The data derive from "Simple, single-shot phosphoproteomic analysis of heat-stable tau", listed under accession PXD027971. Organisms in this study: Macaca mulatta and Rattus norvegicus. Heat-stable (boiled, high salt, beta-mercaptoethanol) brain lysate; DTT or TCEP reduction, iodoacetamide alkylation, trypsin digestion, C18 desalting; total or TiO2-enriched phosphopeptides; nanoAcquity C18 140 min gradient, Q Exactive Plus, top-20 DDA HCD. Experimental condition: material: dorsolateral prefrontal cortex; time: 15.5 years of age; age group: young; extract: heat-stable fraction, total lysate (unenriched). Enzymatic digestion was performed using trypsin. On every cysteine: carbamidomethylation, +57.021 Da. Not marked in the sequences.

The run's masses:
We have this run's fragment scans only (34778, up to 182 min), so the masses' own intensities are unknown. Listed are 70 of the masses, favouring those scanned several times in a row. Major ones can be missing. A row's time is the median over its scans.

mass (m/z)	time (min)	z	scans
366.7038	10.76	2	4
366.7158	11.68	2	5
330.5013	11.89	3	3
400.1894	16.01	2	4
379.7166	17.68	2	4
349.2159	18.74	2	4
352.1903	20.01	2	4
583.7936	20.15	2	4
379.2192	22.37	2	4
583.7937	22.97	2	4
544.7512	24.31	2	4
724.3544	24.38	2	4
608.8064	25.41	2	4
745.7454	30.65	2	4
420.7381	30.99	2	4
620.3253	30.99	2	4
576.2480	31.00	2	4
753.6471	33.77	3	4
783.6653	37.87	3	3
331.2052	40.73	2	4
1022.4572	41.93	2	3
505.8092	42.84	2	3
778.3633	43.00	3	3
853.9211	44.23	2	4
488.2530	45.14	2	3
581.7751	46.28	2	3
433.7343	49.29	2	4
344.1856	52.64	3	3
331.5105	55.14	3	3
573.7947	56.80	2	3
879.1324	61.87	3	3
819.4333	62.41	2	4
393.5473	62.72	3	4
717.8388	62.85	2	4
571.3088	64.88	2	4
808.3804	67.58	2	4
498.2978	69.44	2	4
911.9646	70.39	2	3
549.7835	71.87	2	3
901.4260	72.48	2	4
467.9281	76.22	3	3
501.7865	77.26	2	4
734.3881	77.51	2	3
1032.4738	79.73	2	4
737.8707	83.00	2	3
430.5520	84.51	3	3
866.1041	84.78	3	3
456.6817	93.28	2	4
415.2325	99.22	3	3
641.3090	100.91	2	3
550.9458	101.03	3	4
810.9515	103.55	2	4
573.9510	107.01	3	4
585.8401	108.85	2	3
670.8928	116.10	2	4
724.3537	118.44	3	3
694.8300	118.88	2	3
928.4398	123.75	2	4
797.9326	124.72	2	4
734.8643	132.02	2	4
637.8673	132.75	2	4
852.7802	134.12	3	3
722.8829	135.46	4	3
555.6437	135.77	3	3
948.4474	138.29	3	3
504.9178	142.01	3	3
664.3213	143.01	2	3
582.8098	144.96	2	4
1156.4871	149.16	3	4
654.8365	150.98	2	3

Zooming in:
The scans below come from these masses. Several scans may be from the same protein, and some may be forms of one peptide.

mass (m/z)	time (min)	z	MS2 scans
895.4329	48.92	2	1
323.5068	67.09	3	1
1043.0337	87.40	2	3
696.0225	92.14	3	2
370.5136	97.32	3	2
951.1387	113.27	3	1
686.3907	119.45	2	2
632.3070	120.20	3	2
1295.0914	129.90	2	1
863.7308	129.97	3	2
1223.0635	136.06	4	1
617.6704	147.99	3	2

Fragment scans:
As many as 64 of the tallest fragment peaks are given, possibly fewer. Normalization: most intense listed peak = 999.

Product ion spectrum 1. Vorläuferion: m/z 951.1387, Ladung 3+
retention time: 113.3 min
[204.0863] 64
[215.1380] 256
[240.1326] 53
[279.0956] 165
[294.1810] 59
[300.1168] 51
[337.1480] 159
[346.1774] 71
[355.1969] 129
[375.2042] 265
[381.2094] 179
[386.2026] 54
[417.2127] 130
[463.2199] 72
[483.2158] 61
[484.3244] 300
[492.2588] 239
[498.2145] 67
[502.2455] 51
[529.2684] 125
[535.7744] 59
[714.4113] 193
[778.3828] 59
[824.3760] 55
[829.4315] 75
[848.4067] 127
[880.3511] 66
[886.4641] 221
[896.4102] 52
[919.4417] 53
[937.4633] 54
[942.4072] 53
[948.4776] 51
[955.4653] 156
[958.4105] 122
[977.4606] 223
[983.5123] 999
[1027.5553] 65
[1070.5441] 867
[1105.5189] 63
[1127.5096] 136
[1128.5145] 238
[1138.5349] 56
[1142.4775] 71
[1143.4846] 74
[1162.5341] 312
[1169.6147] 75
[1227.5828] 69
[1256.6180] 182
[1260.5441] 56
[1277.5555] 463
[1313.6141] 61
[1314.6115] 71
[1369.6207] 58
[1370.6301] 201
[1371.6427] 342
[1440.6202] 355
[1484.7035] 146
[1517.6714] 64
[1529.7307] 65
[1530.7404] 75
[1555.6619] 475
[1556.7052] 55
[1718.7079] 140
Proposed sequence: TLSAEGPDALGPNVDGTSVSPGDTEPVIR - probable, 90%
Protein: Sperm antigen with calponin homology and coiled-coil domains 1 (SPECC1, F6YFS0)
Interpreted peaks:
[204.0863] 64 <unassigned>
[215.1380] 256 <b2>
[240.1326] 53 <unassigned>
[279.0956] 165 <unassigned>
[294.1810] 59 <unassigned>
[300.1168] 51 <unassigned>
[337.1480] 159 <unassigned>
[346.1774] 71 <unassigned>
[355.1969] 129 <b4-H2O>
[375.2042] 265 <unassigned>
[381.2094] 179 <unassigned>
[386.2026] 54 <unassigned>
[417.2127] 130 <unassigned>
[463.2199] 72 <unassigned>
[483.2158] 61 <int(PNVDG)>
[484.3244] 300 <y4>
[492.2588] 239 <y9 2+>
[498.2145] 67 <unassigned>
[502.2455] 51 <b5>
[529.2684] 125 <unassigned>
[535.7744] 59 <y10 2+>
[714.4113] 193 <y6>
[778.3828] 59 <unassigned>
[824.3760] 55 <b9-H2O>
[829.4315] 75 <y7>
[848.4067] 127 <unassigned>
[880.3511] 66 <unassigned>
[886.4641] 221 <y8>
[896.4102] 52 <unassigned>
[919.4417] 53 <unassigned>
[937.4633] 54 <b10-H2O>
[942.4072] 53 <unassigned>
[948.4776] 51 <unassigned>
[955.4653] 156 <b10>
[958.4105] 122 <unassigned>
[977.4606] 223 <unassigned>
[983.5123] 999 <y9>
[1027.5553] 65 <unassigned>
[1070.5441] 867 <y10>
[1105.5189] 63 <unassigned>
[1127.5096] 136 <unassigned>
[1128.5145] 238 <unassigned>
[1138.5349] 56 <y23-NH3 2+>
[1142.4775] 71 <unassigned>
[1143.4846] 74 <unassigned>
[1162.5341] 312 <unassigned>
[1169.6147] 75 <y11>
[1227.5828] 69 <unassigned>
[1256.6180] 182 <unassigned>
[1260.5441] 56 <unassigned>
[1277.5555] 463 <unassigned>
[1313.6141] 61 <unassigned>
[1314.6115] 71 <unassigned>
[1369.6207] 58 <unassigned>
[1370.6301] 201 <unassigned>
[1371.6427] 342 <unassigned>
[1440.6202] 355 <unassigned>
[1484.7035] 146 <unassigned>
[1517.6714] 64 <unassigned>
[1529.7307] 65 <y15>
[1530.7404] 75 <y15 isotope>
[1555.6619] 475 <unassigned>
[1556.7052] 55 <unassigned>
[1718.7079] 140 <unassigned>

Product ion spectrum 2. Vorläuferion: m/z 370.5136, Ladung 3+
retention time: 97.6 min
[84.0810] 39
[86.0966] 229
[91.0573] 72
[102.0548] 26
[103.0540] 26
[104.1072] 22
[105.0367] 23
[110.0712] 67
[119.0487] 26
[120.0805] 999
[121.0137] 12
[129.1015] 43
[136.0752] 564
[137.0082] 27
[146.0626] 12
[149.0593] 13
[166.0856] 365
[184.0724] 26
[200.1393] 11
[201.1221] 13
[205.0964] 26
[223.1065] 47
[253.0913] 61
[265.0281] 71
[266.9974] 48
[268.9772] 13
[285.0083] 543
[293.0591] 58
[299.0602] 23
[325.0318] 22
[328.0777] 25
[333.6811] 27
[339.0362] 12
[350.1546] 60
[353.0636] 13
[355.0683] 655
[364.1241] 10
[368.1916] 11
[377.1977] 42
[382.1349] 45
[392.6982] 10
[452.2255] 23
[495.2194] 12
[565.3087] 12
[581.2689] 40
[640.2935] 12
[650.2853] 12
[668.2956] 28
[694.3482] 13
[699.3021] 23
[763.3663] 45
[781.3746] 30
Proposed sequence: AKHDELSYF - confident, 99%
Protein: Cystatin-B (CSTB, H9EXJ7)
Interpreted peaks:
[84.0810] 39 <imm(K-NH3)>
[86.0966] 229 <imm(L/I)>
[91.0573] 72 <unassigned>
[102.0548] 26 <imm(E)>
[103.0540] 26 <unassigned>
[104.1072] 22 <unassigned>
[105.0367] 23 <unassigned>
[110.0712] 67 <imm(H)>
[119.0487] 26 <unassigned>
[120.0805] 999 <imm(F)>
[121.0137] 12 <unassigned>
[129.1015] 43 <unassigned>
[136.0752] 564 <imm(Y)>
[137.0082] 27 <unassigned>
[146.0626] 12 <unassigned>
[149.0593] 13 <unassigned>
[166.0856] 365 <y1>
[184.0724] 26 <unassigned>
[200.1393] 11 <b2>
[201.1221] 13 <int(LS)>
[205.0964] 26 <unassigned>
[223.1065] 47 <unassigned>
[253.0913] 61 <int(HD)>
[265.0281] 71 <unassigned>
[266.9974] 48 <unassigned>
[268.9772] 13 <unassigned>
[285.0083] 543 <unassigned>
[293.0591] 58 <unassigned>
[299.0602] 23 <unassigned>
[325.0318] 22 <unassigned>
[328.0777] 25 <unassigned>
[333.6811] 27 <unassigned>
[339.0362] 12 <unassigned>
[350.1546] 60 <unassigned>
[353.0636] 13 <unassigned>
[355.0683] 655 <unassigned>
[364.1241] 10 <int(HDE-H2O)>
[368.1916] 11 <unassigned>
[377.1977] 42 <unassigned>
[382.1349] 45 <int(HDE)>
[392.6982] 10 <unassigned>
[452.2255] 23 <b4>
[495.2194] 12 <int(HDEL)>
[565.3087] 12 <unassigned>
[581.2689] 40 <b5>
[640.2935] 12 <y5-H2O>
[650.2853] 12 <unassigned>
[668.2956] 28 <unassigned>
[694.3482] 13 <b6>
[699.3021] 23 <unassigned>
[763.3663] 45 <b7-H2O>
[781.3746] 30 <b7>

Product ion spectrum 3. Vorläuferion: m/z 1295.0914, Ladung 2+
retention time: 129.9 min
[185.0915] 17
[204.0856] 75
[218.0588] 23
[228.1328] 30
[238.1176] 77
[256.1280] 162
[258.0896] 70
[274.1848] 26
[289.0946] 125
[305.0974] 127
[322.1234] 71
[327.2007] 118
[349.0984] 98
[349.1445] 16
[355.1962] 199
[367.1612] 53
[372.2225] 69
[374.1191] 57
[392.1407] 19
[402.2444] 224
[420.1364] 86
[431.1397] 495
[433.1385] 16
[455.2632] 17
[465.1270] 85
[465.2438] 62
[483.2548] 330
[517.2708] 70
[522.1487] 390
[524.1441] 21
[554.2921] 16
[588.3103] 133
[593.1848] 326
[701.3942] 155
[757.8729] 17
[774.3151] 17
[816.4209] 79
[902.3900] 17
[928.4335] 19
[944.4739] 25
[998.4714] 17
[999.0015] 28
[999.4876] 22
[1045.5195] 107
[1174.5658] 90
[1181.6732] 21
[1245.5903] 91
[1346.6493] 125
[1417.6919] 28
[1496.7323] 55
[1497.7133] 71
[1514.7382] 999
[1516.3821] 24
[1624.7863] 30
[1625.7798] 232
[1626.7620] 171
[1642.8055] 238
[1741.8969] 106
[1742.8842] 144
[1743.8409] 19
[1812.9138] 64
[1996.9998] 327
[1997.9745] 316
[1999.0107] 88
Proposed sequence: [+42.0106]-MMCGAPSAVQPATAETQDIADQVR - confident, 99%
Protein: Cystatin-B (CSTB, H9EXJ7)
Interpreted peaks:
[185.0915] 17 <int(PS)>
[204.0856] 75 <unassigned>
[218.0588] 23 <int(CG)>
[228.1328] 30 <int(VQ)>
[238.1176] 77 <int(APS-H2O)>
[256.1280] 162 <int(APS)>
[258.0896] 70 <unassigned>
[274.1848] 26 <y2>
[289.0946] 125 <int(CGA)>
[305.0974] 127 <b2>
[322.1234] 71 <unassigned>
[327.2007] 118 <unassigned>
[349.0984] 98 <int(MCG)>
[349.1445] 16 <unassigned>
[355.1962] 199 <int(PSAV)>
[367.1612] 53 <unassigned>
[372.2225] 69 <unassigned>
[374.1191] 57 <unassigned>
[392.1407] 19 <unassigned>
[402.2444] 224 <y3>
[420.1364] 86 <int(MCGA)>
[431.1397] 495 <unassigned>
[433.1385] 16 <unassigned>
[455.2632] 17 <unassigned>
[465.1270] 85 <b3>
[465.2438] 62 <unassigned>
[483.2548] 330 <int(PSAVQ)>
[517.2708] 70 <y4>
[522.1487] 390 <b4>
[524.1441] 21 <unassigned>
[554.2921] 16 <unassigned>
[588.3103] 133 <y5>
[593.1848] 326 <b5>
[701.3942] 155 <y6>
[757.8729] 17 <y14 2+>
[774.3151] 17 <unassigned>
[816.4209] 79 <y7>
[902.3900] 17 <unassigned>
[928.4335] 19 <unassigned>
[944.4739] 25 <y8>
[998.4714] 17 <unassigned>
[999.0015] 28 <y19 2+>
[999.4876] 22 <unassigned>
[1045.5195] 107 <y9>
[1174.5658] 90 <y10>
[1181.6732] 21 <unassigned>
[1245.5903] 91 <y11>
[1346.6493] 125 <y12>
[1417.6919] 28 <y13>
[1496.7323] 55 <y14-H2O>
[1497.7133] 71 <y14-NH3>
[1514.7382] 999 <y14>
[1516.3821] 24 <unassigned>
[1624.7863] 30 <y15-H2O>
[1625.7798] 232 <y15-NH3>
[1626.7620] 171 <unassigned>
[1642.8055] 238 <y15>
[1741.8969] 106 <y16>
[1742.8842] 144 <unassigned>
[1743.8409] 19 <unassigned>
[1812.9138] 64 <y17>
[1996.9998] 327 <y19>
[1997.9745] 316 <unassigned>
[1999.0107] 88 <unassigned>

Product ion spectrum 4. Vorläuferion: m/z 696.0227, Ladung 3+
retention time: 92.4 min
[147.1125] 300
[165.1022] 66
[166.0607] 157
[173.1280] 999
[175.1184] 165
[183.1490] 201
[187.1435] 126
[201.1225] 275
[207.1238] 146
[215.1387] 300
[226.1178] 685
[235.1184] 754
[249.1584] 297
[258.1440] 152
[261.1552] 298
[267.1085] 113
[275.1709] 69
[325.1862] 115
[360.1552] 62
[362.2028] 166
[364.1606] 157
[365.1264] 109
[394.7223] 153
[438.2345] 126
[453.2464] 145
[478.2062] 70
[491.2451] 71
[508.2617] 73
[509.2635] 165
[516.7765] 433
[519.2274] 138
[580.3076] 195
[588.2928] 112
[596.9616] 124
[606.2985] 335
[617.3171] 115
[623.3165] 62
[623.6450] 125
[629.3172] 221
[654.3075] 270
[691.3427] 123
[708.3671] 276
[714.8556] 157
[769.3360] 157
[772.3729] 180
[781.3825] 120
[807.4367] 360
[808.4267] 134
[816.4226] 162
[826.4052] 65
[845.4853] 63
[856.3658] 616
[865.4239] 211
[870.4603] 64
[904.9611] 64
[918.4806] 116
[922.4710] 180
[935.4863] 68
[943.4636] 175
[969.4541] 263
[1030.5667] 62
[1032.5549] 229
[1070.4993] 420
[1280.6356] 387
Proposed sequence: SLPHENKPLTLSDYQ[+0.9840]TNK - confident, 98%
Protein: Cystatin-B (CSTB, H9EXJ7)
Interpreted peaks:
[147.1125] 300 <y1>
[165.1022] 66 <unassigned>
[166.0607] 157 <unassigned>
[173.1280] 999 <a2>
[175.1184] 165 <unassigned>
[183.1490] 201 <unassigned>
[187.1435] 126 <unassigned>
[201.1225] 275 <b2>
[207.1238] 146 <unassigned>
[215.1387] 300 <unassigned>
[226.1178] 685 <unassigned>
[235.1184] 754 <unassigned>
[249.1584] 297 <unassigned>
[258.1440] 152 <unassigned>
[261.1552] 298 <y2>
[267.1085] 113 <unassigned>
[275.1709] 69 <unassigned>
[325.1862] 115 <unassigned>
[360.1552] 62 <unassigned>
[362.2028] 166 <y3>
[364.1606] 157 <int(PHE)>
[365.1264] 109 <unassigned>
[394.7223] 153 <unassigned>
[438.2345] 126 <unassigned>
[453.2464] 145 <unassigned>
[478.2062] 70 <int(PHEN)>
[491.2451] 71 <y4>
[508.2617] 73 <unassigned>
[509.2635] 165 <unassigned>
[516.7765] 433 <unassigned>
[519.2274] 138 <unassigned>
[580.3076] 195 <unassigned>
[588.2928] 112 <unassigned>
[596.9616] 124 <y15 3+>
[606.2985] 335 <int(PHENK)>
[617.3171] 115 <unassigned>
[623.3165] 62 <unassigned>
[623.6450] 125 <unassigned>
[629.3172] 221 <y16 3+>
[654.3075] 270 <y5>
[691.3427] 123 <unassigned>
[708.3671] 276 <b13-NH3 2+>
[714.8556] 157 <unassigned>
[769.3360] 157 <y6>
[772.3729] 180 <unassigned>
[781.3825] 120 <unassigned>
[807.4367] 360 <unassigned>
[808.4267] 134 <unassigned>
[816.4226] 162 <unassigned>
[826.4052] 65 <y14 2+>
[845.4853] 63 <unassigned>
[856.3658] 616 <y7>
[865.4239] 211 <unassigned>
[870.4603] 64 <unassigned>
[904.9611] 64 <unassigned>
[918.4806] 116 <unassigned>
[922.4710] 180 <unassigned>
[935.4863] 68 <unassigned>
[943.4636] 175 <y16 2+>
[969.4541] 263 <y8>
[1030.5667] 62 <unassigned>
[1032.5549] 229 <unassigned>
[1070.4993] 420 <y9>
[1280.6356] 387 <y11>

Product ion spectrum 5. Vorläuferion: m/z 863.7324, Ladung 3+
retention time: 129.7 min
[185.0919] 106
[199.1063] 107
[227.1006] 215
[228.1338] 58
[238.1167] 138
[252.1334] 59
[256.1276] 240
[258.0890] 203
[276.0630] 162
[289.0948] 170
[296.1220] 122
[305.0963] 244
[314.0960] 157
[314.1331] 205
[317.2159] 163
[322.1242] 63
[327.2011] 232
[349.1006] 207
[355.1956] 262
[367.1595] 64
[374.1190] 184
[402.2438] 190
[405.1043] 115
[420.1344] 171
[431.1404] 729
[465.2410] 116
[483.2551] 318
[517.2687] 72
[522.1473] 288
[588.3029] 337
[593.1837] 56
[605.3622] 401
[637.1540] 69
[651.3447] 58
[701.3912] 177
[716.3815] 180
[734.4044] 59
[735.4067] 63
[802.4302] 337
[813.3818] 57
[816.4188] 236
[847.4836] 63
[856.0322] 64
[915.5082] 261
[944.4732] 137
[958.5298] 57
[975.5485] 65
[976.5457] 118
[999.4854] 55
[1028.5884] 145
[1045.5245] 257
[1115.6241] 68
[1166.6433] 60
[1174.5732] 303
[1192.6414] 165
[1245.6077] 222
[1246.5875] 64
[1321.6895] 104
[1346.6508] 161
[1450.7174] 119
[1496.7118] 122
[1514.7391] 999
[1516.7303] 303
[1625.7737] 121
Same neutral mass as scan 3, at another charge and at about the same time. Shared peaks include that scan's y6, y7, y8, y9, y10, y11, y12 and y14.
Proposed sequence: [+42.0106]-MMCGAPSAVQPATAETQDIADQVR - confident, 99%
Protein: Cystatin-B (CSTB, H9EXJ7)
Interpreted peaks:
[185.0919] 106 <unassigned>
[199.1063] 107 <unassigned>
[227.1006] 215 <unassigned>
[228.1338] 58 <unassigned>
[238.1167] 138 <int(APS-H2O)>
[252.1334] 59 <unassigned>
[256.1276] 240 <int(APS)>
[258.0890] 203 <unassigned>
[276.0630] 162 <unassigned>
[289.0948] 170 <int(CGA)>
[296.1220] 122 <unassigned>
[305.0963] 244 <b2>
[314.0960] 157 <unassigned>
[314.1331] 205 <unassigned>
[317.2159] 163 <unassigned>
[322.1242] 63 <unassigned>
[327.2011] 232 <unassigned>
[349.1006] 207 <int(MCG)>
[355.1956] 262 <int(PSAV)>
[367.1595] 64 <unassigned>
[374.1190] 184 <unassigned>
[402.2438] 190 <y3>
[405.1043] 115 <unassigned>
[420.1344] 171 <int(MCGA)>
[431.1404] 729 <unassigned>
[465.2410] 116 <unassigned>
[483.2551] 318 <int(PSAVQ)>
[517.2687] 72 <y4>
[522.1473] 288 <b4>
[588.3029] 337 <y5>
[593.1837] 56 <b5>
[605.3622] 401 <unassigned>
[637.1540] 69 <unassigned>
[651.3447] 58 <unassigned>
[701.3912] 177 <y6>
[716.3815] 180 <unassigned>
[734.4044] 59 <unassigned>
[735.4067] 63 <unassigned>
[802.4302] 337 <unassigned>
[813.3818] 57 <y15-NH3 2+>
[816.4188] 236 <y7>
[847.4836] 63 <unassigned>
[856.0322] 64 <unassigned>
[915.5082] 261 <unassigned>
[944.4732] 137 <y8>
[958.5298] 57 <unassigned>
[975.5485] 65 <unassigned>
[976.5457] 118 <unassigned>
[999.4854] 55 <unassigned>
[1028.5884] 145 <unassigned>
[1045.5245] 257 <y9>
[1115.6241] 68 <unassigned>
[1166.6433] 60 <unassigned>
[1174.5732] 303 <y10>
[1192.6414] 165 <unassigned>
[1245.6077] 222 <y11>
[1246.5875] 64 <unassigned>
[1321.6895] 104 <unassigned>
[1346.6508] 161 <y12>
[1450.7174] 119 <unassigned>
[1496.7118] 122 <y14-H2O>
[1514.7391] 999 <y14>
[1516.7303] 303 <unassigned>
[1625.7737] 121 <y15-NH3>

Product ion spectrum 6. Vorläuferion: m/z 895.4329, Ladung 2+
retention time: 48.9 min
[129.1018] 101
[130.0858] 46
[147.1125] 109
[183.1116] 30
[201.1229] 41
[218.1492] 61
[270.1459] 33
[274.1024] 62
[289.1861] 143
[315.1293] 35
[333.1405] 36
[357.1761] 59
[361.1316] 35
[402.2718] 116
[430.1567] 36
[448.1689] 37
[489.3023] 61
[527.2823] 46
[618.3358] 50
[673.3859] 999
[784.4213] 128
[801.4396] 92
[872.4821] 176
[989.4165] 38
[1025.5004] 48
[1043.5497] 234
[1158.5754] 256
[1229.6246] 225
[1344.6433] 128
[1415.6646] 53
Proposed sequence: LSSSADANGNAQPSSLAAK isolated at M+1 - probable, 90%
Protein: Sorbin and SH3 domain containing 1 (EGK_19921, G7N2L9)
Interpreted peaks:
[129.1018] 101 <y1-H2O>
[130.0858] 46 <y1-NH3>
[147.1125] 109 <y1>
[183.1116] 30 <b2-H2O>
[201.1229] 41 <b2>
[218.1492] 61 <y2>
[270.1459] 33 <b3-H2O>
[274.1024] 62 <int(SAD)>
[289.1861] 143 <y3>
[315.1293] 35 <unassigned>
[333.1405] 36 <int(SSSA)>
[357.1761] 59 <b4-H2O>
[361.1316] 35 <int(SSAD)>
[402.2718] 116 <y4>
[430.1567] 36 <unassigned>
[448.1689] 37 <unassigned>
[489.3023] 61 <y5>
[527.2823] 46 <int(PSSLAA)>
[618.3358] 50 <unassigned>
[673.3859] 999 <y7>
[784.4213] 128 <y8-NH3>
[801.4396] 92 <y8>
[872.4821] 176 <y9>
[989.4165] 38 <unassigned>
[1025.5004] 48 <unassigned>
[1043.5497] 234 <y11>
[1158.5754] 256 <unassigned>
[1229.6246] 225 <unassigned>
[1344.6433] 128 <unassigned>
[1415.6646] 53 <unassigned>

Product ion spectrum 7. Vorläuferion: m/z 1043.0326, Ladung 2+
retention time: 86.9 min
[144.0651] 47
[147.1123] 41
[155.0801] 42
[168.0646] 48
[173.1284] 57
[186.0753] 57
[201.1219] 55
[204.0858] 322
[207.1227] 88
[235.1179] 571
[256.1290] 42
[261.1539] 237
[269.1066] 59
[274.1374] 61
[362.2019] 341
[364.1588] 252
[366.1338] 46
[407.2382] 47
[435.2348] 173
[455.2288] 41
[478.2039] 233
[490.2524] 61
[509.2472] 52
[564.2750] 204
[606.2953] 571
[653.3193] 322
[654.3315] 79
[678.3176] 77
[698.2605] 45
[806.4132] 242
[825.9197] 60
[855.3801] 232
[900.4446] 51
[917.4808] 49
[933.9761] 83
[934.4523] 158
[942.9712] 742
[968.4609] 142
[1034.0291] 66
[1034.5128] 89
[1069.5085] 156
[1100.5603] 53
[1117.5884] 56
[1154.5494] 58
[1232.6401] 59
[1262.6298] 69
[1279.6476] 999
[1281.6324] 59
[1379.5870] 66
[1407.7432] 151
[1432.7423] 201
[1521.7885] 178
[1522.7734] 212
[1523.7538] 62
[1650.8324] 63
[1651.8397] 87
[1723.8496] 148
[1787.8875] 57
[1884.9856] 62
Compared with scan 4, the neutral mass is about 1.00 Da lighter. Shared peaks include that scan's b2, y1, y2 and y3. Moved by the same mass: that scan's y4 to 490.25, y5 to 653.32, y7 to 855.38, y8 to 968.46, y9 to 1069.51.
Proposed sequence: SLPHENKPLTLSDYQTNK - confident, 99%
Protein: Cystatin-B (CSTB, H9EXJ7)
Interpreted peaks:
[144.0651] 47 <unassigned>
[147.1123] 41 <y1>
[155.0801] 42 <unassigned>
[168.0646] 48 <unassigned>
[173.1284] 57 <a2>
[186.0753] 57 <unassigned>
[201.1219] 55 <b2>
[204.0858] 322 <unassigned>
[207.1227] 88 <int(PH-CO)>
[235.1179] 571 <int(PH)>
[256.1290] 42 <unassigned>
[261.1539] 237 <y2>
[269.1066] 59 <unassigned>
[274.1374] 61 <unassigned>
[362.2019] 341 <y3>
[364.1588] 252 <int(PHE)>
[366.1338] 46 <unassigned>
[407.2382] 47 <a4>
[435.2348] 173 <b4>
[455.2288] 41 <unassigned>
[478.2039] 233 <int(PHEN)>
[490.2524] 61 <y4>
[509.2472] 52 <int(HENK)>
[564.2750] 204 <b5>
[606.2953] 571 <int(PHENK)>
[653.3193] 322 <y5>
[654.3315] 79 <unassigned>
[678.3176] 77 <b6>
[698.2605] 45 <unassigned>
[806.4132] 242 <b7>
[825.9197] 60 <y14 2+>
[855.3801] 232 <y7>
[900.4446] 51 <unassigned>
[917.4808] 49 <unassigned>
[933.9761] 83 <y16-H2O 2+>
[934.4523] 158 <y16-NH3 2+>
[942.9712] 742 <y16 2+>
[968.4609] 142 <y8>
[1034.0291] 66 <prec-H2O 2+>
[1034.5128] 89 <prec-NH3 2+>
[1069.5085] 156 <y9>
[1100.5603] 53 <b10-NH3>
[1117.5884] 56 <b10>
[1154.5494] 58 <unassigned>
[1232.6401] 59 <unassigned>
[1262.6298] 69 <y11-NH3>
[1279.6476] 999 <y11>
[1281.6324] 59 <unassigned>
[1379.5870] 66 <unassigned>
[1407.7432] 151 <y12>
[1432.7423] 201 <b13>
[1521.7885] 178 <y13>
[1522.7734] 212 <unassigned>
[1523.7538] 62 <unassigned>
[1650.8324] 63 <y14>
[1651.8397] 87 <y14 isotope>
[1723.8496] 148 <b15>
[1787.8875] 57 <y15>
[1884.9856] 62 <unassigned>

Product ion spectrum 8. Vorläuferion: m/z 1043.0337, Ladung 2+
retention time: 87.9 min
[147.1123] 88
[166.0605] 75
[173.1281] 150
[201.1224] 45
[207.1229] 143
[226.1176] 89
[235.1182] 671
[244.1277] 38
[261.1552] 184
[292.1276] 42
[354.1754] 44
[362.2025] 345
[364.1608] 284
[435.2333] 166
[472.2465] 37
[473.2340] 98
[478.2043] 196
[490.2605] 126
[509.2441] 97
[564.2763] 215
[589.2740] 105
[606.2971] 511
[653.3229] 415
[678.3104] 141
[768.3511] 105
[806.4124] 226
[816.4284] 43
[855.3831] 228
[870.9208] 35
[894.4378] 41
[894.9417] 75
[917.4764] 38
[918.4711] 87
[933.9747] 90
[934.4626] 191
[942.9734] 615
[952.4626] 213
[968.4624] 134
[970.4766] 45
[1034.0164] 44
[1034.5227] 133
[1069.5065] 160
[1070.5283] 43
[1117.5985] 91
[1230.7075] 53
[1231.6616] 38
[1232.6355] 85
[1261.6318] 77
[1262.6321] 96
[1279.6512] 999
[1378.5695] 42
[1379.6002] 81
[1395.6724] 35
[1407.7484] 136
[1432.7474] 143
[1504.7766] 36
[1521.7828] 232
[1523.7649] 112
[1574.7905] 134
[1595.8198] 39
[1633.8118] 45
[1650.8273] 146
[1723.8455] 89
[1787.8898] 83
Same precursor as scan 7. The peaks in common include scan 7's y8, y9, y11, y12, y13, y14, y15 and y16 2+.
Proposed sequence: SLPHENKPLTLSDYQTNK - confident, 99%
Protein: Cystatin-B (CSTB, H9EXJ7)
Interpreted peaks:
[147.1123] 88 <y1>
[166.0605] 75 <unassigned>
[173.1281] 150 <a2>
[201.1224] 45 <b2>
[207.1229] 143 <int(PH-CO)>
[226.1176] 89 <unassigned>
[235.1182] 671 <int(PH)>
[244.1277] 38 <y2-NH3>
[261.1552] 184 <y2>
[292.1276] 42 <int(YQ)>
[354.1754] 44 <unassigned>
[362.2025] 345 <y3>
[364.1608] 284 <int(PHE)>
[435.2333] 166 <b4>
[472.2465] 37 <y4-H2O>
[473.2340] 98 <y4-NH3>
[478.2043] 196 <int(PHEN)>
[490.2605] 126 <y4>
[509.2441] 97 <int(HENK)>
[564.2763] 215 <b5>
[589.2740] 105 <unassigned>
[606.2971] 511 <int(PHENK)>
[653.3229] 415 <y5>
[678.3104] 141 <b6>
[768.3511] 105 <y6>
[806.4124] 226 <b7>
[816.4284] 43 <unassigned>
[855.3831] 228 <y7>
[870.9208] 35 <unassigned>
[894.4378] 41 <y15 2+>
[894.9417] 75 <y15 2+ isotope>
[917.4764] 38 <unassigned>
[918.4711] 87 <unassigned>
[933.9747] 90 <y16-H2O 2+>
[934.4626] 191 <y16-NH3 2+>
[942.9734] 615 <y16 2+>
[952.4626] 213 <unassigned>
[968.4624] 134 <y8>
[970.4766] 45 <unassigned>
[1034.0164] 44 <prec-H2O 2+>
[1034.5227] 133 <prec-NH3 2+>
[1069.5065] 160 <y9>
[1070.5283] 43 <unassigned>
[1117.5985] 91 <b10>
[1230.7075] 53 <unassigned>
[1231.6616] 38 <unassigned>
[1232.6355] 85 <unassigned>
[1261.6318] 77 <y11-H2O>
[1262.6321] 96 <y11-NH3>
[1279.6512] 999 <y11>
[1378.5695] 42 <unassigned>
[1379.6002] 81 <unassigned>
[1395.6724] 35 <unassigned>
[1407.7484] 136 <y12>
[1432.7474] 143 <b13>
[1504.7766] 36 <unassigned>
[1521.7828] 232 <y13>
[1523.7649] 112 <unassigned>
[1574.7905] 134 <unassigned>
[1595.8198] 39 <unassigned>
[1633.8118] 45 <y14-NH3>
[1650.8273] 146 <y14>
[1723.8455] 89 <b15>
[1787.8898] 83 <y15>

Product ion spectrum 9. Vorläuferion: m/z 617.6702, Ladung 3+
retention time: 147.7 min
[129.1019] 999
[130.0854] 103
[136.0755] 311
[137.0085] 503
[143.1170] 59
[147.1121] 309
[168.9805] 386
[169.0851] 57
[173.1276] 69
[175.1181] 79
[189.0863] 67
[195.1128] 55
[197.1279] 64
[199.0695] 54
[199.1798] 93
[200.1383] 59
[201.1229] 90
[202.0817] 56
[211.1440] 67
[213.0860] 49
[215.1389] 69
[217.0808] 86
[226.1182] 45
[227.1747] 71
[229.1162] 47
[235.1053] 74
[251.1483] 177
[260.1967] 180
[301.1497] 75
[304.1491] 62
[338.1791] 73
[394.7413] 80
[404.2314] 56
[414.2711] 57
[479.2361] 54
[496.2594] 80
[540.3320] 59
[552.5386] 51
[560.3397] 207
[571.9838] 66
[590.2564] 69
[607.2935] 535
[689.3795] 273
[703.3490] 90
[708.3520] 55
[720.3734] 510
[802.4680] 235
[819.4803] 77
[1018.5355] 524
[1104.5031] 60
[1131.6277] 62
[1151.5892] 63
Proposed sequence: LHNNQLISELESNVIK - confident, 99%
Protein: Sperm antigen with calponin homology and coiled-coil domains 1 (SPECC1, F6YFS0)
Interpreted peaks:
[129.1019] 999 <y1-H2O>
[130.0854] 103 <y1-NH3>
[136.0755] 311 <unassigned>
[137.0085] 503 <unassigned>
[143.1170] 59 <unassigned>
[147.1121] 309 <y1>
[168.9805] 386 <unassigned>
[169.0851] 57 <unassigned>
[173.1276] 69 <int(IS-CO)>
[175.1181] 79 <unassigned>
[189.0863] 67 <int(SE-CO)>
[195.1128] 55 <unassigned>
[197.1279] 64 <unassigned>
[199.0695] 54 <int(SE-H2O)>
[199.1798] 93 <int(LI-CO)>
[200.1383] 59 <unassigned>
[201.1229] 90 <int(IS)>
[202.0817] 56 <int(SN)>
[211.1440] 67 <unassigned>
[213.0860] 49 <unassigned>
[215.1389] 69 <unassigned>
[217.0808] 86 <int(SE)>
[226.1182] 45 <unassigned>
[227.1747] 71 <int(LI)>
[229.1162] 47 <unassigned>
[235.1053] 74 <unassigned>
[251.1483] 177 <b2>
[260.1967] 180 <y2>
[301.1497] 75 <int(SNV)>
[304.1491] 62 <b5 2+>
[338.1791] 73 <unassigned>
[394.7413] 80 <unassigned>
[404.2314] 56 <unassigned>
[414.2711] 57 <unassigned>
[479.2361] 54 <b4>
[496.2594] 80 <unassigned>
[540.3320] 59 <unassigned>
[552.5386] 51 <unassigned>
[560.3397] 207 <y5>
[571.9838] 66 <unassigned>
[590.2564] 69 <b5-NH3>
[607.2935] 535 <b5>
[689.3795] 273 <y6>
[703.3490] 90 <b6-NH3>
[708.3520] 55 <unassigned>
[720.3734] 510 <b6>
[802.4680] 235 <y7>
[819.4803] 77 <unassigned>
[1018.5355] 524 <y9>
[1104.5031] 60 <unassigned>
[1131.6277] 62 <y10>
[1151.5892] 63 <unassigned>

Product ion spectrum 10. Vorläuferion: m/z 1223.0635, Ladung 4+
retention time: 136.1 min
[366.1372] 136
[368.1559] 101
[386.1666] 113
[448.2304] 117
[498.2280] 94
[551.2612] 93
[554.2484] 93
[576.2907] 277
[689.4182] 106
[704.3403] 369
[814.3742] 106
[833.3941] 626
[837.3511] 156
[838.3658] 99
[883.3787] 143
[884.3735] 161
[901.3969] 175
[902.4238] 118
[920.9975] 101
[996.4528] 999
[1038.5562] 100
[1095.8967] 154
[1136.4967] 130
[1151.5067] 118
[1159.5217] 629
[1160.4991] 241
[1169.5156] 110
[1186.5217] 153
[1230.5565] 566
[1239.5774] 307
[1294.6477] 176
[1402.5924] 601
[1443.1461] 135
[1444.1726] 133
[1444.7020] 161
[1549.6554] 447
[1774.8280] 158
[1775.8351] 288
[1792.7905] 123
Proposed sequence: no confident match

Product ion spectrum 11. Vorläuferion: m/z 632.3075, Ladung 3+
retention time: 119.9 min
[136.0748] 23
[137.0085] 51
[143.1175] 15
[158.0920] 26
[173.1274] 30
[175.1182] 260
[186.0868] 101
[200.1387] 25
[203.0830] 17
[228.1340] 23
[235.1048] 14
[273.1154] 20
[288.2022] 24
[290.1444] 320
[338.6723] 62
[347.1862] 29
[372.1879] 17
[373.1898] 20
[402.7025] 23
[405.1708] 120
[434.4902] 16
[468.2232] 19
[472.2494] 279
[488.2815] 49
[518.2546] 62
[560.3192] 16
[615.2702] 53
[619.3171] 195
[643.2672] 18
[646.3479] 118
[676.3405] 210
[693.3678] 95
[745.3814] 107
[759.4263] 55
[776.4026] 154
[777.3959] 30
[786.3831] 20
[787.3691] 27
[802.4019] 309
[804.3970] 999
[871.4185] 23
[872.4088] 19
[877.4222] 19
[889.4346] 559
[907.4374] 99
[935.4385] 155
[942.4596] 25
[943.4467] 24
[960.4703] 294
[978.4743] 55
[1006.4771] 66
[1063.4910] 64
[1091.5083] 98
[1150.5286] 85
Proposed sequence: no peptide assigned

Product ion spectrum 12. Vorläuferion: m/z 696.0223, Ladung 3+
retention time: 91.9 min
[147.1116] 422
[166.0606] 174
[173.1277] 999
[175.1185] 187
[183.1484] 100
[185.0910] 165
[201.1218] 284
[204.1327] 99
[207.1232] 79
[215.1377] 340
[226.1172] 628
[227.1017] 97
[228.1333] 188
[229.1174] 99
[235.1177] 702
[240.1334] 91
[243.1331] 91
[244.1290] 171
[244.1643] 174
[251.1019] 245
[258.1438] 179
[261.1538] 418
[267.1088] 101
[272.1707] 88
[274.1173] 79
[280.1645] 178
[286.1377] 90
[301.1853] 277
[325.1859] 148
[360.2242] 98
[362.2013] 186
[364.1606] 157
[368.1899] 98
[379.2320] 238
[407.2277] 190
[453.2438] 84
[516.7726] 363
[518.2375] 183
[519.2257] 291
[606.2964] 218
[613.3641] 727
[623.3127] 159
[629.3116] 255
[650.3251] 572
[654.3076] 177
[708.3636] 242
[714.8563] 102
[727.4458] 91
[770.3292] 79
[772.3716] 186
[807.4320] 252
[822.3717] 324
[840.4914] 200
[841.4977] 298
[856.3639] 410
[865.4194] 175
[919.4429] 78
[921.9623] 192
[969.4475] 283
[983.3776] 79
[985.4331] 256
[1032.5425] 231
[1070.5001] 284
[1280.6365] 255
The same precursor as scan 4. The peaks in common include that scan's y2, y3, y5, y7, y8, y9, y11 and y16 3+.
Proposed sequence: SLPHENKPLTLSDYQ[+0.9840]TNK - probable, 95%
Protein: Cystatin-B (CSTB, H9EXJ7)
Interpreted peaks:
[147.1116] 422 <y1>
[166.0606] 174 <unassigned>
[173.1277] 999 <a2>
[175.1185] 187 <unassigned>
[183.1484] 100 <unassigned>
[185.0910] 165 <unassigned>
[201.1218] 284 <b2>
[204.1327] 99 <unassigned>
[207.1232] 79 <unassigned>
[215.1377] 340 <unassigned>
[226.1172] 628 <unassigned>
[227.1017] 97 <unassigned>
[228.1333] 188 <unassigned>
[229.1174] 99 <unassigned>
[235.1177] 702 <unassigned>
[240.1334] 91 <unassigned>
[243.1331] 91 <unassigned>
[244.1290] 171 <y2-NH3>
[244.1643] 174 <unassigned>
[251.1019] 245 <unassigned>
[258.1438] 179 <unassigned>
[261.1538] 418 <y2>
[267.1088] 101 <unassigned>
[272.1707] 88 <unassigned>
[274.1173] 79 <unassigned>
[280.1645] 178 <b3-H2O>
[286.1377] 90 <unassigned>
[301.1853] 277 <unassigned>
[325.1859] 148 <unassigned>
[360.2242] 98 <unassigned>
[362.2013] 186 <y3>
[364.1606] 157 <int(PHE)>
[368.1899] 98 <unassigned>
[379.2320] 238 <unassigned>
[407.2277] 190 <unassigned>
[453.2438] 84 <unassigned>
[516.7726] 363 <unassigned>
[518.2375] 183 <unassigned>
[519.2257] 291 <unassigned>
[606.2964] 218 <int(PHENK)>
[613.3641] 727 <unassigned>
[623.3127] 159 <unassigned>
[629.3116] 255 <y16 3+>
[650.3251] 572 <unassigned>
[654.3076] 177 <y5>
[708.3636] 242 <b13-NH3 2+>
[714.8563] 102 <unassigned>
[727.4458] 91 <unassigned>
[770.3292] 79 <unassigned>
[772.3716] 186 <unassigned>
[807.4320] 252 <unassigned>
[822.3717] 324 <unassigned>
[840.4914] 200 <unassigned>
[841.4977] 298 <unassigned>
[856.3639] 410 <y7>
[865.4194] 175 <unassigned>
[919.4429] 78 <unassigned>
[921.9623] 192 <unassigned>
[969.4475] 283 <y8>
[983.3776] 79 <unassigned>
[985.4331] 256 <unassigned>
[1032.5425] 231 <unassigned>
[1070.5001] 284 <y9>
[1280.6365] 255 <y11>

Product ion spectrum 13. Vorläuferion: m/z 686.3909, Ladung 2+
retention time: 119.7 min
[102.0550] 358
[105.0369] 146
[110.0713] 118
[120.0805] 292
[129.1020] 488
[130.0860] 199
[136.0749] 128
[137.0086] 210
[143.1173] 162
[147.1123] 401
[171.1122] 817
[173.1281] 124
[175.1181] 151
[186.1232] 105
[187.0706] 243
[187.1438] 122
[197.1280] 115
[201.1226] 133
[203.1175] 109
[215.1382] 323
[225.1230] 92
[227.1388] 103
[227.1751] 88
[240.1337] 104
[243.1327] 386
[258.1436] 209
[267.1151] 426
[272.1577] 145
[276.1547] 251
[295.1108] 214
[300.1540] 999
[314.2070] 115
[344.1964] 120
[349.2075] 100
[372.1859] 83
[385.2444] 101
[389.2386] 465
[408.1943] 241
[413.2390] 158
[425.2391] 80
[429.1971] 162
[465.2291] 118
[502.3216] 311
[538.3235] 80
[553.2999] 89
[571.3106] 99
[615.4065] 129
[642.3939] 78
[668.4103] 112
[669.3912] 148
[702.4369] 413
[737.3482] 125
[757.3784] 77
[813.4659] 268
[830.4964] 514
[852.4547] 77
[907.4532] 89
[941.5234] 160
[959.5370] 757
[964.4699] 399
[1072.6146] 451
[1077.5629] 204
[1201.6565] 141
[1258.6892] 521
Proposed sequence: IGELEQSLLLEK - confident, 99%
Protein: CAP-Gly domain containing linker protein 2 (CLIP2, I2CUS1)
Interpreted peaks:
[102.0550] 358 <imm(E)>
[105.0369] 146 <unassigned>
[110.0713] 118 <unassigned>
[120.0805] 292 <unassigned>
[129.1020] 488 <y1-H2O>
[130.0860] 199 <y1-NH3>
[136.0749] 128 <unassigned>
[137.0086] 210 <unassigned>
[143.1173] 162 <a2>
[147.1123] 401 <y1>
[171.1122] 817 <b2>
[173.1281] 124 <int(SL-CO)>
[175.1181] 151 <unassigned>
[186.1232] 105 <unassigned>
[187.0706] 243 <int(GE)>
[187.1438] 122 <unassigned>
[197.1280] 115 <unassigned>
[201.1226] 133 <int(SL)>
[203.1175] 109 <unassigned>
[215.1382] 323 <int(EL-CO)>
[225.1230] 92 <int(EL-H2O)>
[227.1388] 103 <unassigned>
[227.1751] 88 <int(LL)>
[240.1337] 104 <unassigned>
[243.1327] 386 <int(EL)>
[258.1436] 209 <y2-H2O>
[267.1151] 426 <unassigned>
[272.1577] 145 <a3>
[276.1547] 251 <y2>
[295.1108] 214 <unassigned>
[300.1540] 999 <b3>
[314.2070] 115 <int(SLL)>
[344.1964] 120 <unassigned>
[349.2075] 100 <unassigned>
[372.1859] 83 <unassigned>
[385.2444] 101 <a4>
[389.2386] 465 <y3>
[408.1943] 241 <unassigned>
[413.2390] 158 <b4>
[425.2391] 80 <unassigned>
[429.1971] 162 <int(GELE)>
[465.2291] 118 <unassigned>
[502.3216] 311 <y4>
[538.3235] 80 <unassigned>
[553.2999] 89 <unassigned>
[571.3106] 99 <unassigned>
[615.4065] 129 <y5>
[642.3939] 78 <unassigned>
[668.4103] 112 <unassigned>
[669.3912] 148 <unassigned>
[702.4369] 413 <y6>
[737.3482] 125 <unassigned>
[757.3784] 77 <unassigned>
[813.4659] 268 <y7-NH3>
[830.4964] 514 <y7>
[852.4547] 77 <unassigned>
[907.4532] 89 <unassigned>
[941.5234] 160 <y8-H2O>
[959.5370] 757 <y8>
[964.4699] 399 <unassigned>
[1072.6146] 451 <y9>
[1077.5629] 204 <unassigned>
[1201.6565] 141 <y10>
[1258.6892] 521 <y11>

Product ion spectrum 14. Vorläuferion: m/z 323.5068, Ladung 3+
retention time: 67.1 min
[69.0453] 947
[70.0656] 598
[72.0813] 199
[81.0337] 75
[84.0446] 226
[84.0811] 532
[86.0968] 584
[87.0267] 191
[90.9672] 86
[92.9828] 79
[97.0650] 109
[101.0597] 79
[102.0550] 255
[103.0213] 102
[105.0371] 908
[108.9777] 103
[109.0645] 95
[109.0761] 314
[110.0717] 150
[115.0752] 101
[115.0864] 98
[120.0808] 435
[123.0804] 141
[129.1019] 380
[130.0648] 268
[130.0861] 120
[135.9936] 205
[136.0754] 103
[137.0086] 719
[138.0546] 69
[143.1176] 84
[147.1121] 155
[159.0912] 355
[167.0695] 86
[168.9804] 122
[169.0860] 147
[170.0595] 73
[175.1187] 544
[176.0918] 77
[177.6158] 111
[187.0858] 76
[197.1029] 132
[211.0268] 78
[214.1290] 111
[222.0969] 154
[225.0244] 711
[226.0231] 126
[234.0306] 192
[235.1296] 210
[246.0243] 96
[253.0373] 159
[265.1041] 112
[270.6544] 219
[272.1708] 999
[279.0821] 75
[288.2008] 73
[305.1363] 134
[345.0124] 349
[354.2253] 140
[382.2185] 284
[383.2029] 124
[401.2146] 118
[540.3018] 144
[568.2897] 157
Proposed sequence: GRPAWEPR - confident, 99%
Protein: Chondroitin sulfate proteoglycan 5 (CSPG5, F7BKT3)
Interpreted peaks:
[69.0453] 947 <unassigned>
[70.0656] 598 <imm(P)>
[72.0813] 199 <unassigned>
[81.0337] 75 <unassigned>
[84.0446] 226 <imm(E-H2O)>
[84.0811] 532 <unassigned>
[86.0968] 584 <unassigned>
[87.0267] 191 <unassigned>
[90.9672] 86 <unassigned>
[92.9828] 79 <unassigned>
[97.0650] 109 <unassigned>
[101.0597] 79 <unassigned>
[102.0550] 255 <imm(E)>
[103.0213] 102 <unassigned>
[105.0371] 908 <unassigned>
[108.9777] 103 <unassigned>
[109.0645] 95 <unassigned>
[109.0761] 314 <unassigned>
[110.0717] 150 <unassigned>
[115.0752] 101 <unassigned>
[115.0864] 98 <unassigned>
[120.0808] 435 <unassigned>
[123.0804] 141 <unassigned>
[129.1019] 380 <unassigned>
[130.0648] 268 <unassigned>
[130.0861] 120 <unassigned>
[135.9936] 205 <unassigned>
[136.0754] 103 <unassigned>
[137.0086] 719 <unassigned>
[138.0546] 69 <unassigned>
[143.1176] 84 <unassigned>
[147.1121] 155 <unassigned>
[159.0912] 355 <imm(W)>
[167.0695] 86 <unassigned>
[168.9804] 122 <unassigned>
[169.0860] 147 <unassigned>
[170.0595] 73 <unassigned>
[175.1187] 544 <y1>
[176.0918] 77 <unassigned>
[177.6158] 111 <unassigned>
[187.0858] 76 <unassigned>
[197.1029] 132 <b2-NH3>
[211.0268] 78 <unassigned>
[214.1290] 111 <b2>
[222.0969] 154 <unassigned>
[225.0244] 711 <unassigned>
[226.0231] 126 <unassigned>
[234.0306] 192 <unassigned>
[235.1296] 210 <unassigned>
[246.0243] 96 <unassigned>
[253.0373] 159 <unassigned>
[265.1041] 112 <unassigned>
[270.6544] 219 <unassigned>
[272.1708] 999 <y2>
[279.0821] 75 <unassigned>
[288.2008] 73 <unassigned>
[305.1363] 134 <unassigned>
[345.0124] 349 <unassigned>
[354.2253] 140 <a4>
[382.2185] 284 <b4>
[383.2029] 124 <y3-H2O>
[401.2146] 118 <y3>
[540.3018] 144 <unassigned>
[568.2897] 157 <unassigned>

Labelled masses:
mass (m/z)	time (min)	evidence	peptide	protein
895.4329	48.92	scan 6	LSSSADANGNAQPSSLAAK isolated at M+1	Sorbin and SH3 domain containing 1 (G7N2L9)
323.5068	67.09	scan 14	GRPAWEPR	CSPG5
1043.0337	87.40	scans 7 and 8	SLPHENKPLTLSDYQTNK	CSTB
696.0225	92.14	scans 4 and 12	SLPHENKPLTLSDYQ[+0.9840]TNK	CSTB
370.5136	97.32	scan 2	AKHDELSYF	CSTB
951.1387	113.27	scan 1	TLSAEGPDALGPNVDGTSVSPGDTEPVIR	SPECC1
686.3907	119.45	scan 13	IGELEQSLLLEK	CLIP2
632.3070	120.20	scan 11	unknown	-
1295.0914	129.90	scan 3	[+42.0106]-MMCGAPSAVQPATAETQDIADQVR	CSTB
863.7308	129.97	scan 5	[+42.0106]-MMCGAPSAVQPATAETQDIADQVR	CSTB
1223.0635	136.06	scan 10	unknown	-
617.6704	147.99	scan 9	LHNNQLISELESNVIK	SPECC1

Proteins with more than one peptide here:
- Scans 1 and 9: 2 peptides of Sperm antigen with calponin homology and coiled-coil domains 1 (SPECC1, F6YFS0). These scans cover residues 199-227 and 680-695 of its 1068 residues.
- Scans 2, 3, 4, 5, 7, 8 and 12: 3 peptides of Cystatin-B (CSTB, H9EXJ7). These scans cover residues 1-24 and 72-98 of its 98 residues.